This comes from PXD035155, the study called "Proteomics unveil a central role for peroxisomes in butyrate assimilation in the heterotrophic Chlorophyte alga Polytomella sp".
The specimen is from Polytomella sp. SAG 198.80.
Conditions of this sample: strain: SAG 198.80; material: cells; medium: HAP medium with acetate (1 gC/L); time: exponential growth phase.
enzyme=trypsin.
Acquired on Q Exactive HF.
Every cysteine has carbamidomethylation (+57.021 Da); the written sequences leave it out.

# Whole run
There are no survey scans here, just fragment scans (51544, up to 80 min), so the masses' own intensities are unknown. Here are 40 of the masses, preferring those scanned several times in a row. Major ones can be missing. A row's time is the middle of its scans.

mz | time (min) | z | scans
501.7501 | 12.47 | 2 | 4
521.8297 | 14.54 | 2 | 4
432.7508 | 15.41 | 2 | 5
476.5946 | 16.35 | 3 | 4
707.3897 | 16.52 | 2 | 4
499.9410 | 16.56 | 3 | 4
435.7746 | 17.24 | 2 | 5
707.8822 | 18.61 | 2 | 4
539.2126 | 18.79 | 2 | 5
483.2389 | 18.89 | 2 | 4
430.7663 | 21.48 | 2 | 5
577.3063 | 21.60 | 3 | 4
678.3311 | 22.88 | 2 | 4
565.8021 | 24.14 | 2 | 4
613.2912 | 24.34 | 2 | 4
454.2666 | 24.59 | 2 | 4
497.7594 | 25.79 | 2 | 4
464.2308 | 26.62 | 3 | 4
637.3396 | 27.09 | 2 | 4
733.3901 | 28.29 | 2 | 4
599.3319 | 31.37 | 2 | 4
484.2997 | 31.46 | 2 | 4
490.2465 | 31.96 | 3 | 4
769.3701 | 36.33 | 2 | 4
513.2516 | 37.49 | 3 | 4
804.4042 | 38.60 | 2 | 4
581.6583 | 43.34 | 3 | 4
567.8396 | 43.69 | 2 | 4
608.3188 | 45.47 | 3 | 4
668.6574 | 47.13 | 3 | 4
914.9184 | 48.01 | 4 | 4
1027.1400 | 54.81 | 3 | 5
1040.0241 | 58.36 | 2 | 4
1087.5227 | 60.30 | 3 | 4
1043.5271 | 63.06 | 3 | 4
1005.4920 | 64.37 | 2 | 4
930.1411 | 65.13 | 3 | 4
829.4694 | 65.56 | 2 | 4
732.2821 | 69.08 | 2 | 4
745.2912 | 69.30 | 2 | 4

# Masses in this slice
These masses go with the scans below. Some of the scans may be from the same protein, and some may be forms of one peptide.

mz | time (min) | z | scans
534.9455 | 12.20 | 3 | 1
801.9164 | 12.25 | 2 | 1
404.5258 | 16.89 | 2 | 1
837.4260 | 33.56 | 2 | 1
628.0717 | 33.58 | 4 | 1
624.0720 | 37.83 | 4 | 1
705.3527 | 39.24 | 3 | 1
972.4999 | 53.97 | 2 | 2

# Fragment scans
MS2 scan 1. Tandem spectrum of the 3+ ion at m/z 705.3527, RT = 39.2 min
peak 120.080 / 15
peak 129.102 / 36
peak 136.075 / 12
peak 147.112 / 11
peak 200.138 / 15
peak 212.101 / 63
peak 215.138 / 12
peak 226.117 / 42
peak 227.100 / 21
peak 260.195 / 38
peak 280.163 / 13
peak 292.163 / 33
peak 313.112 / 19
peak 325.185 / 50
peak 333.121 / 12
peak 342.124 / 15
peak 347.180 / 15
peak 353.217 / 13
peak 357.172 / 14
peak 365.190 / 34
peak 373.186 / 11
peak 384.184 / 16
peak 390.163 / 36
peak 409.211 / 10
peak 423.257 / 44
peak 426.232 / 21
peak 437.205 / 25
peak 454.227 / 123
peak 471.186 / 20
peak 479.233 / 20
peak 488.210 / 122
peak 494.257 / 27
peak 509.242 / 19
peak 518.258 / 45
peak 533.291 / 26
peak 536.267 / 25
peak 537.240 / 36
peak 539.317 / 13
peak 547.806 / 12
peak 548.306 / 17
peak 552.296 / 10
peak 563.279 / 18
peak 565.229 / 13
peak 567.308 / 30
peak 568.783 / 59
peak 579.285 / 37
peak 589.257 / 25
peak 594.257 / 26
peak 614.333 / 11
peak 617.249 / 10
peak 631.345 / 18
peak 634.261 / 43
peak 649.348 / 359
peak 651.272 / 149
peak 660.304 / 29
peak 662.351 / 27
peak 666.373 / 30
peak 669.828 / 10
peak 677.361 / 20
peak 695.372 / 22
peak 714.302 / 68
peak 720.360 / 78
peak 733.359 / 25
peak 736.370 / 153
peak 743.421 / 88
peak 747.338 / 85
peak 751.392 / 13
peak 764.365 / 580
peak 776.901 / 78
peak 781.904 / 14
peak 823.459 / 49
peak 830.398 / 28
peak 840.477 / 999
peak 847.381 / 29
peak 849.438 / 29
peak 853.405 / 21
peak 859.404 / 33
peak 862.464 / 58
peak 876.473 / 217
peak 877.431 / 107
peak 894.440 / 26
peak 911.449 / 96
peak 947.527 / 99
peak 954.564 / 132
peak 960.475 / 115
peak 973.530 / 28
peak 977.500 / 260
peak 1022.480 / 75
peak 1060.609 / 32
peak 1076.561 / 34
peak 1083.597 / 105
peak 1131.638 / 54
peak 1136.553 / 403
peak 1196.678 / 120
Assigned peaks:
b7+ 764.365
y9+ 1136.553
y5+ 649.348
a7+ 736.370
b6+ 651.272
internal-PQFD 488.210
b9-H2O+ 960.475
b8+ 877.431
y7+ 911.449
b7-NH3+ 747.338
y8-NH3+ 1022.480
internal-PQFDPE 714.302
y9++ 568.783
y5++ 325.185
internal-PEYK 518.258
y3+ 423.257
b6-NH3+ 634.261
y2+ 260.195
internal-PEY 390.163
b3+ 365.190
b5+ 594.257
b13++ 733.359
b4+ 479.233
y5-H2O+ 631.345
a2+ 200.138
internal-DPE 342.124
F immonium 120.080
b3-H2O+ 347.180
Y immonium 136.075
internal-PQF 373.186
y4+ 552.296
Suggested sequence: NIHNDGLITPQFDPEYKL
Estimated confidence: highly likely
From: Pyruvate dehydrogenase E1 component subunit alpha (PPAR00522_LOCUS11481, A0A7S0UY10, Polytomella parva)

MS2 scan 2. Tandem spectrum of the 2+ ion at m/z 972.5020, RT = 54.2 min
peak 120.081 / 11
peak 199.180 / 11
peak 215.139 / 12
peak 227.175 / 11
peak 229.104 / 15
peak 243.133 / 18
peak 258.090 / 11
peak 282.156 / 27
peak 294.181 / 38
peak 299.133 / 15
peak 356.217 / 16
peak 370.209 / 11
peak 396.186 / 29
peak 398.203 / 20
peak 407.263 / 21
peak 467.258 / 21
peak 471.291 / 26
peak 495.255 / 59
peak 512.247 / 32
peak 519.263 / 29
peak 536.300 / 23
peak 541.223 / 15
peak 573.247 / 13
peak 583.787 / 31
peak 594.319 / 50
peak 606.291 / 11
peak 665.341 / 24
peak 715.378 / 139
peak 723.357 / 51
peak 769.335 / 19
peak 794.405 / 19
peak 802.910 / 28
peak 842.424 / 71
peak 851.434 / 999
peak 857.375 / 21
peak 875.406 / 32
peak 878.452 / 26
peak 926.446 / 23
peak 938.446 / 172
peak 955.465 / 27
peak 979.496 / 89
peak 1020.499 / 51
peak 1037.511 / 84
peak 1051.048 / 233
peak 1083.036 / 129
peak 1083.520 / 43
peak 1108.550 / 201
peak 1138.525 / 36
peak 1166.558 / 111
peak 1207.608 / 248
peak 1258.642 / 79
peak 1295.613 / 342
Assigned peaks:
y15++ 851.434
y10+ 1207.608
y9+ 1108.550
y8+ 979.496
y15-H2O++ 842.424
internal-PPSNV 495.255
internal-PPSNVV 594.319
y2+ 294.181
internal-PPSN 396.186
y14++ 802.910
y7+ 878.452
y5+ 665.341
y4+ 536.300
y3+ 407.263
internal-PSNV 398.203
y14-NH3++ 794.405
b2+ 243.133
internal-PSN 299.133
a2+ 215.139
F immonium 120.081
Suggested sequence: IEPPSNVVETNVEELFK
Estimated confidence: almost certain
From: Pyruvate dehydrogenase E1 component subunit alpha (PPAR00522_LOCUS11481, A0A7S0UY10, Polytomella parva)

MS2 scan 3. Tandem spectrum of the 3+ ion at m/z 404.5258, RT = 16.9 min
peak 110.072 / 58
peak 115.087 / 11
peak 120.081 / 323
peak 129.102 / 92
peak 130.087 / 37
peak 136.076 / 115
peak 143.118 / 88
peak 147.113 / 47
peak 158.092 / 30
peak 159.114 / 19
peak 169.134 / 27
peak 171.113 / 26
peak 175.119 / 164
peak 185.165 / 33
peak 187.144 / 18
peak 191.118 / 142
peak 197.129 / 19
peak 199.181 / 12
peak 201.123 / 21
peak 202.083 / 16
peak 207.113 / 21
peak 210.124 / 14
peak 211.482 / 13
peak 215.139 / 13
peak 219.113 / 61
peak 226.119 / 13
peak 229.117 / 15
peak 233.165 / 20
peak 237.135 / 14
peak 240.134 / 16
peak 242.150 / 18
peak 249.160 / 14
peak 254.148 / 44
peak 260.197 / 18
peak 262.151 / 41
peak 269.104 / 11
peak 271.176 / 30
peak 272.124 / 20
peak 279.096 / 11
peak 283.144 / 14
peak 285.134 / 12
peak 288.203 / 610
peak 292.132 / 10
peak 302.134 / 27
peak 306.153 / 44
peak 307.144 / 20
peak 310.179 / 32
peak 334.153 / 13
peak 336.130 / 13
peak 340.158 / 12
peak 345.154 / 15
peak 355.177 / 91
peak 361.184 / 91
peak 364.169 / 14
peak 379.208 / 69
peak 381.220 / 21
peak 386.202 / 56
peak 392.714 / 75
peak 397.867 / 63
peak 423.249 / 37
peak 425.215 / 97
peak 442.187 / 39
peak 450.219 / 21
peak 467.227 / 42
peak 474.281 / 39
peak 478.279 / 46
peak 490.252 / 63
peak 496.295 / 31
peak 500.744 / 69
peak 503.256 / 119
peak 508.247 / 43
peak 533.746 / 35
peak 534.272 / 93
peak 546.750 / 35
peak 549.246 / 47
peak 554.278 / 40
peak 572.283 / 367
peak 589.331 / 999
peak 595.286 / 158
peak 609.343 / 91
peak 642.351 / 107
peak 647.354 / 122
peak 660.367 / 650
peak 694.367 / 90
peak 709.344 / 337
Assigned peaks:
y4+ 572.283
y5+ 709.344
F immonium 120.081
y1+ 175.119
Y immonium 136.076
y3+ 425.215
y5++ 355.177
a2+ 143.118
H immonium 110.072
y2+ 262.151
y4-H2O+ 554.278
y1-NH3+ 158.092
b2+ 171.113
internal-GGS 202.083
b3-H2O+ 210.124
Suggested sequence: GIGGSMHFYSR
Estimated confidence: almost certain
From: Pyruvate dehydrogenase E1 component subunit alpha (PPAR00522_LOCUS11481, A0A7S0UY10, Polytomella parva)

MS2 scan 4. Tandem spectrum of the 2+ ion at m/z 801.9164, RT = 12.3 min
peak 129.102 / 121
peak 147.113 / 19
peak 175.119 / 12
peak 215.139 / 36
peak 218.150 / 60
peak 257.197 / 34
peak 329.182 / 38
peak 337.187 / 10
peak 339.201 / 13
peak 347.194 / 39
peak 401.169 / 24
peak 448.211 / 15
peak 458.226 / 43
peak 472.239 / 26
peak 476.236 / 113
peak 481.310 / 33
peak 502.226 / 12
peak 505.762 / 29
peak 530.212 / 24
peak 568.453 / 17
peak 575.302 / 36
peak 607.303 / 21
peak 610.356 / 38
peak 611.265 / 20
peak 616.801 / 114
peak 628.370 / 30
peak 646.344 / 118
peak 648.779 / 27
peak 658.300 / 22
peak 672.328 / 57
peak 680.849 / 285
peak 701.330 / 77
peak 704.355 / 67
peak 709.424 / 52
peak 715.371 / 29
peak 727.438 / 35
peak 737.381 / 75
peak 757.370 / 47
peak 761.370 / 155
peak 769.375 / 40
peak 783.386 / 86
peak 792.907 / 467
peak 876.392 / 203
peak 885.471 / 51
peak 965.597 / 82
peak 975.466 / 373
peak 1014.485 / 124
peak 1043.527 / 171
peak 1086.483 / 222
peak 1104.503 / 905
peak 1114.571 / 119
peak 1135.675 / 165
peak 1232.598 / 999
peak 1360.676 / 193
Assigned peaks:
y11+ 1232.598
y10+ 1104.503
precursor-H2O++ 792.907
y9+ 975.466
y12++ 680.849
y10-H2O+ 1086.483
y8+ 876.392
y12+ 1360.676
y7+ 761.370
y1-H2O+ 129.102
y6+ 646.344
y11++ 616.801
y4+ 476.236
y13++ 737.381
y2+ 218.150
y12-NH3++ 672.328
b6-H2O+ 709.424
y4-H2O+ 458.226
y3+ 347.194
b5-H2O+ 610.356
y3-H2O+ 329.182
y5+ 575.302
a2+ 215.139
b6+ 727.438
internal-KK 257.197
b4-H2O+ 481.310
b5+ 628.370
b9-H2O++ 505.762
internal-KEVD 472.239
internal-VDDA 401.169
y1+ 147.113
Suggested sequence: EIKKEVDDAVEEAK
Estimated confidence: almost certain
From: Pyruvate dehydrogenase E1 component subunit alpha (PPAR00522_LOCUS11481, A0A7S0UY10, Polytomella parva)

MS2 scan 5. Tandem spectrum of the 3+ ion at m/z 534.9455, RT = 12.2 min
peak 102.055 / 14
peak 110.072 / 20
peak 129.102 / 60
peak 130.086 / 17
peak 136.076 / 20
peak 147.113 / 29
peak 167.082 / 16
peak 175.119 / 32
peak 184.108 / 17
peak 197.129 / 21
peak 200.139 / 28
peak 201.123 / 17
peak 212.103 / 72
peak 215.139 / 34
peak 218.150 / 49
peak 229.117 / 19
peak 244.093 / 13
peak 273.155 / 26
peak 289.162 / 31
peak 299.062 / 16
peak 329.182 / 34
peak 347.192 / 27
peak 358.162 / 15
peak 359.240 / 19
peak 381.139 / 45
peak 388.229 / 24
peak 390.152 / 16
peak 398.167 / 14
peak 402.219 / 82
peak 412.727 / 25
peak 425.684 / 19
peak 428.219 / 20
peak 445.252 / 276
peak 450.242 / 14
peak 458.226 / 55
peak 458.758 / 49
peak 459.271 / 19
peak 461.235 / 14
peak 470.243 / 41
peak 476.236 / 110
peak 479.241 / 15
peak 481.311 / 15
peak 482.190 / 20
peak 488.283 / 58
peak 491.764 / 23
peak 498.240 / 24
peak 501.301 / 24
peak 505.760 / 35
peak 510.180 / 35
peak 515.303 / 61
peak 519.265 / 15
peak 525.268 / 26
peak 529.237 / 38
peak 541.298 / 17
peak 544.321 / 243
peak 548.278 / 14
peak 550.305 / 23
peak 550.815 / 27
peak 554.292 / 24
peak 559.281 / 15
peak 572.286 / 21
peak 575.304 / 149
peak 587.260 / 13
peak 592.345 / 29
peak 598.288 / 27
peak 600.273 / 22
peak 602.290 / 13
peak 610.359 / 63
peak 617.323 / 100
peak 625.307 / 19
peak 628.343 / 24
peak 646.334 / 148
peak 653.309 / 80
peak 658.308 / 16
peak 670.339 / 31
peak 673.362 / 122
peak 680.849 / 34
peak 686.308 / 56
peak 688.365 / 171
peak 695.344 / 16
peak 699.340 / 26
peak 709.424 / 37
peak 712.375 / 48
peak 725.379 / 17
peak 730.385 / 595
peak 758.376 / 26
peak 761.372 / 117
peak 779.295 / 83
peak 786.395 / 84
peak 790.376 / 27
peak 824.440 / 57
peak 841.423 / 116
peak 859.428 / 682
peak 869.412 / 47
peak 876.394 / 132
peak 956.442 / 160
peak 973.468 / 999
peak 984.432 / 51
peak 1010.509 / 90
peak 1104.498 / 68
Same neutral mass as scan 4, in a different charge state and at about the same time. The peaks in common include scan 4's y3+, y4+, y5+, y6+, y7+, y8+, y10+ and y12++.
Assigned peaks:
y5+ 575.304
y6+ 646.334
y8+ 876.394
y7+ 761.372
y4+ 476.236
b9-H2O+ 1010.509
y10+ 1104.498
b5-H2O+ 610.359
y1-H2O+ 129.102
b7-H2O+ 824.440
y4-H2O+ 458.226
y2+ 218.150
b8-H2O++ 470.243
b6-H2O+ 709.424
b9-H2O++ 505.760
y3-H2O+ 329.182
a2+ 215.139
y12++ 680.849
y1+ 147.113
y2-H2O+ 200.139
y3+ 347.192
b7-H2O++ 412.727
y1-NH3+ 130.086
y2-NH3+ 201.123
b8++ 479.241
internal-VEE 358.162
b4-H2O+ 481.311
a1+ 102.055
Suggested sequence: EIKKEVDDAVEEAK
Estimated confidence: almost certain
From: Pyruvate dehydrogenase E1 component subunit alpha (PPAR00522_LOCUS11481, A0A7S0UY10, Polytomella parva)

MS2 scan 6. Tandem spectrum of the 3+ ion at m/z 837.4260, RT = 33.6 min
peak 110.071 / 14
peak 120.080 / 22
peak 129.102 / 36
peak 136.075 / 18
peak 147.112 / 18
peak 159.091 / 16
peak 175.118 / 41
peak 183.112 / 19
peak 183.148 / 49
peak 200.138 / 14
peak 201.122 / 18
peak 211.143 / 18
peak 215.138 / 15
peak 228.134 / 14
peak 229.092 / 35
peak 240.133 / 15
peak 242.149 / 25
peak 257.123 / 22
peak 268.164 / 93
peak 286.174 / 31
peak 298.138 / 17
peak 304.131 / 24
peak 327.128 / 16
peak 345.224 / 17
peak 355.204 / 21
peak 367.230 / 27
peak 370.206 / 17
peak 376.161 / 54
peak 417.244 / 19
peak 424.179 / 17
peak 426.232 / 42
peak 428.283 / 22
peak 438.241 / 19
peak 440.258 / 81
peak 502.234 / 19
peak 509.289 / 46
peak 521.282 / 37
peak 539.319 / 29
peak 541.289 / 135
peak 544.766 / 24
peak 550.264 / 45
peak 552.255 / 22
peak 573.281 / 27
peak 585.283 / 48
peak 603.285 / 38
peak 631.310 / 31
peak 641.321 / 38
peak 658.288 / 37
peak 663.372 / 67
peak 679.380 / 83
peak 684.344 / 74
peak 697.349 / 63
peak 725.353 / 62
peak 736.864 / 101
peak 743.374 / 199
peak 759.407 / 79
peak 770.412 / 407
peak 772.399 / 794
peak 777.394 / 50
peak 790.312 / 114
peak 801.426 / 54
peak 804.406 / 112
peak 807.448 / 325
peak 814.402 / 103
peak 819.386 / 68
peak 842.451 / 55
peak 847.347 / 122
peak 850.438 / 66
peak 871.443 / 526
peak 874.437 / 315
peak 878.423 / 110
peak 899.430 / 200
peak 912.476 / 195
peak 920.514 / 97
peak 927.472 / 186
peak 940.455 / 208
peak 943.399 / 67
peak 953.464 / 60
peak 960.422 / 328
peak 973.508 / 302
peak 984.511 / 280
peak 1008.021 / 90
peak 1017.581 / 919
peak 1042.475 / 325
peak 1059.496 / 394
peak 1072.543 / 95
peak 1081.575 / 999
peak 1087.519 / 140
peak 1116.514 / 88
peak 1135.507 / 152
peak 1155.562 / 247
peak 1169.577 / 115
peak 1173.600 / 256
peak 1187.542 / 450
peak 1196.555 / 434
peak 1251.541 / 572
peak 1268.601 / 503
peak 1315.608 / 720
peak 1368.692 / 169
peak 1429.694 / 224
Assigned peaks:
y11+ 1081.575
y11-CH4SO+ 1017.581
b13+ 1315.608
y9+ 871.443
b12+ 1187.542
b10+ 1059.496
b9+ 960.422
b10-NH3+ 1042.475
y10+ 984.511
y7+ 743.374
b19++ 912.476
y11++ 541.289
b8+ 847.347
b7+ 790.312
y8+ 814.402
y19-NH3++ 920.514
internal-PLG 268.164
b11+ 1116.514
y7-CH4SO+ 679.380
b9-NH3+ 943.399
b3+ 376.161
b12-H2O++ 585.283
y11-CH4SO++ 509.289
y1-H2O+ 129.102
b2+ 229.092
y5+ 573.281
internal-LGA 242.149
internal-GAQ 257.123
F immonium 120.080
y3+ 355.204
y4+ 502.234
y4-CH4SO+ 438.241
y1+ 147.112
Y immonium 136.075
internal-GAQI 370.206
b8++ 424.179
internal-VGA 228.134
H immonium 110.071
Suggested sequence: NNFYGGHGIVGAQIPLGAGLAM[+15.9949]AHK picked at isotope +1
Estimated confidence: highly likely
From: Pyruvate dehydrogenase E1 component subunit alpha (PPAR00522_LOCUS11481, A0A7S0UY10, Polytomella parva)

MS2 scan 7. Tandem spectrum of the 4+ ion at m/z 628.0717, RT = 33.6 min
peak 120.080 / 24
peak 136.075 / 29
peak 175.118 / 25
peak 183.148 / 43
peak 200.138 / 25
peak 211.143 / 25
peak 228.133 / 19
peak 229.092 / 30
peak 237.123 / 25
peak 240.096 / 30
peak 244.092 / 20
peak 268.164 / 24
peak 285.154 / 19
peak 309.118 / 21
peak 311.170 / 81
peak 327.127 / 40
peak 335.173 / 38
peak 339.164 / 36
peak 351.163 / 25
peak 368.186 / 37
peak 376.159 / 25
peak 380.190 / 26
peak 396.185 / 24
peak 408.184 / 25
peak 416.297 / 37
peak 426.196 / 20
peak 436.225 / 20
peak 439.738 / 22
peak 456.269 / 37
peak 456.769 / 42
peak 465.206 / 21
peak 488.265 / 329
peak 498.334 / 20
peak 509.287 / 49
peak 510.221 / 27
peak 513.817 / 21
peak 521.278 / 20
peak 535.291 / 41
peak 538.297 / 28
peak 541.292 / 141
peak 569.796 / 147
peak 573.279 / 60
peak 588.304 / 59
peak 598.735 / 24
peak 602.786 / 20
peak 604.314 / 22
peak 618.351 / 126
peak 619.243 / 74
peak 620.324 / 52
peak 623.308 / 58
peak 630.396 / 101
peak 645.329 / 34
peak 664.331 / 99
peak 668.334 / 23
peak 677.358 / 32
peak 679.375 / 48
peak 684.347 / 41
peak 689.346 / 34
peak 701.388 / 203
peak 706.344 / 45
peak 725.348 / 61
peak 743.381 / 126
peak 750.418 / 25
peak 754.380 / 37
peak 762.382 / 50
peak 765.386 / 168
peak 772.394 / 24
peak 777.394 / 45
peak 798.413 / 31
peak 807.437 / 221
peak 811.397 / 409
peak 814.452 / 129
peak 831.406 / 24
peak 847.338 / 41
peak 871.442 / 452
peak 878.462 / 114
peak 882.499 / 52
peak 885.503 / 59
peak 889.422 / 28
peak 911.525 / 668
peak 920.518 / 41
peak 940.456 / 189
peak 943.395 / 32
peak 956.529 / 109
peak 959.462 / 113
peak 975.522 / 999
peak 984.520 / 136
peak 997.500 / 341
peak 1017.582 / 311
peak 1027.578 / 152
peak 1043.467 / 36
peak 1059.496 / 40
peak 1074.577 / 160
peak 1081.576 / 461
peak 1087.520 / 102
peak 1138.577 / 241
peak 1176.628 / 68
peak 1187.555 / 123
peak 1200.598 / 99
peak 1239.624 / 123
Assigned peaks:
y11+ 1081.576
y9+ 871.442
y11-CH4SO+ 1017.582
y11++ 541.292
y10+ 984.520
y7+ 743.381
b12+ 1187.555
y5+ 573.279
b14-NH3++ 706.344
b8+ 847.338
b10+ 1059.496
y6-NH3++ 335.173
b9-NH3+ 943.395
b2+ 229.092
Y immonium 136.075
y8-CH4SO+ 750.418
b3+ 376.159
internal-PLG 268.164
F immonium 120.080
y9++ 436.225
internal-VGA 228.133
Suggested sequence: NNFYGGHGIVGAQIPLGAGLAM[+15.9949]AHK
Estimated confidence: highly likely
From: Pyruvate dehydrogenase E1 component subunit alpha (PPAR00522_LOCUS11481, A0A7S0UY10, Polytomella parva)
Likely co-fragmented peptide: EGGLGNLTYPLM[+15.9949]SDLKR (3+, m/z 627.32): y1+ 175.118, b3+ 244.092, y3+ 416.297, y5+ 618.351, y6+ 765.386, y8+ 975.522

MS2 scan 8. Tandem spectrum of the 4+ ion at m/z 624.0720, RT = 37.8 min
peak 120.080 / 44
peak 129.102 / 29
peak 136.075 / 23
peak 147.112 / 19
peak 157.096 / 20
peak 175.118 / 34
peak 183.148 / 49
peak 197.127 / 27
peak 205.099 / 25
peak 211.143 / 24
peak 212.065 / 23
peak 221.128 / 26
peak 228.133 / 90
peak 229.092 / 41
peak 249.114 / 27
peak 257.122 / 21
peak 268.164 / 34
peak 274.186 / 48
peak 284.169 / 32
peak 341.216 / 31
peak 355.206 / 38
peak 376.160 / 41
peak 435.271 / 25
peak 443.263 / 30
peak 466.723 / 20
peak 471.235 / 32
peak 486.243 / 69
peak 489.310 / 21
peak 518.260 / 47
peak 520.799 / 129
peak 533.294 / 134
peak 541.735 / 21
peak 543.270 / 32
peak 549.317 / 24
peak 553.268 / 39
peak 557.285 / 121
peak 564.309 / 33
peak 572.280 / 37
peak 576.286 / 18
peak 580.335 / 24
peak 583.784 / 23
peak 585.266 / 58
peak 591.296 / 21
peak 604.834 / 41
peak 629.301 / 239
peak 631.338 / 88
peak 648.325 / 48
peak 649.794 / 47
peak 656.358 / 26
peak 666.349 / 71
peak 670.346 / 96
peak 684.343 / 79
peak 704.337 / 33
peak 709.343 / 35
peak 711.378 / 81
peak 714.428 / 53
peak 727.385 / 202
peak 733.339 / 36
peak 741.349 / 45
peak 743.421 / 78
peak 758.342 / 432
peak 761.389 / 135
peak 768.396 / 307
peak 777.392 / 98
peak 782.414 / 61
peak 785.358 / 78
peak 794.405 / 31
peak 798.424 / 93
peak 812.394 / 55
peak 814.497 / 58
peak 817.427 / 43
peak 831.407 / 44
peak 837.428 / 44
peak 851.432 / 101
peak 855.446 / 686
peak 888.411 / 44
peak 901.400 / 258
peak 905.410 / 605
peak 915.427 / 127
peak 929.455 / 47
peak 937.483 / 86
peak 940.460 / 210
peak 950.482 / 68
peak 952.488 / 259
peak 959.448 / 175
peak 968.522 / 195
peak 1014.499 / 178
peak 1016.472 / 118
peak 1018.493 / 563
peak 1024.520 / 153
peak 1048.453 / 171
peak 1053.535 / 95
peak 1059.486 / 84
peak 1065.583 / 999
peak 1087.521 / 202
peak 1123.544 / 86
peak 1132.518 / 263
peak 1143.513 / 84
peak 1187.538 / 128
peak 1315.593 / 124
Compared with scan 7, this peptide measures about 16.00 Da lighter. Recurring here: scan 7's b2+, b3+, b10+ and b12+. Shifted by that mass: scan 7's y5+ to 557.285, y7+ to 727.385, y9+ to 855.446, y10+ to 968.522, y11+ to 1065.583.
Assigned peaks:
y11+ 1065.583
y9+ 855.446
y7+ 727.385
y10+ 968.522
y11++ 533.294
b12+ 1187.538
b13+ 1315.593
y5+ 557.285
y8+ 798.424
b10+ 1059.486
y4+ 486.243
b12-H2O++ 585.266
b13-NH3++ 649.794
F immonium 120.080
b3+ 376.160
b2+ 229.092
y3+ 355.206
internal-PLG 268.164
y2+ 284.169
y1-H2O+ 129.102
b2-NH3+ 212.065
Y immonium 136.075
internal-GAQ 257.122
y1+ 147.112
Suggested sequence: NNFYGGHGIVGAQIPLGAGLAMAHK
Estimated confidence: almost certain
From: Pyruvate dehydrogenase E1 component subunit alpha (PPAR00522_LOCUS11481, A0A7S0UY10, Polytomella parva)
Likely co-fragmented peptide: INLFEGYYAR (2+, m/z 623.31): y1+ 175.118, b2+ 228.133, b3+ 341.216, y4+ 572.280, y5+ 629.301, y6+ 758.342, y7+ 905.410, y8+ 1018.493

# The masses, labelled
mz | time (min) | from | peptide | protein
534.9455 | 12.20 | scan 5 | EIKKEVDDAVEEAK | Pyruvate dehydrogenase E1 component subunit alpha (A0A7S0UY10)
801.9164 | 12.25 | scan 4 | EIKKEVDDAVEEAK | Pyruvate dehydrogenase E1 component subunit alpha (A0A7S0UY10)
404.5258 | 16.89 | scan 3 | GIGGSMHFYSR | Pyruvate dehydrogenase E1 component subunit alpha (A0A7S0UY10)
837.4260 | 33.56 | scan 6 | NNFYGGHGIVGAQIPLGAGLAM[+15.9949]AHK picked at isotope +1 | Pyruvate dehydrogenase E1 component subunit alpha (A0A7S0UY10)
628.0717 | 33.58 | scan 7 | NNFYGGHGIVGAQIPLGAGLAM[+15.9949]AHK | Pyruvate dehydrogenase E1 component subunit alpha (A0A7S0UY10)
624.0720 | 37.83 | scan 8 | NNFYGGHGIVGAQIPLGAGLAMAHK | Pyruvate dehydrogenase E1 component subunit alpha (A0A7S0UY10)
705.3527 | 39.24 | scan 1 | NIHNDGLITPQFDPEYKL | Pyruvate dehydrogenase E1 component subunit alpha (A0A7S0UY10)
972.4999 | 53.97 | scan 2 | IEPPSNVVETNVEELFK | Pyruvate dehydrogenase E1 component subunit alpha (A0A7S0UY10)

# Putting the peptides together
- Scans 1, 2, 3, 4, 5, 6, 7 and 8: 5 peptides of Pyruvate dehydrogenase E1 component subunit alpha (PPAR00522_LOCUS11481, A0A7S0UY10, Polytomella parva). These scans cover residues 49-65, 150-160, 162-186, 343-356 and 381-398 of its 398 residues.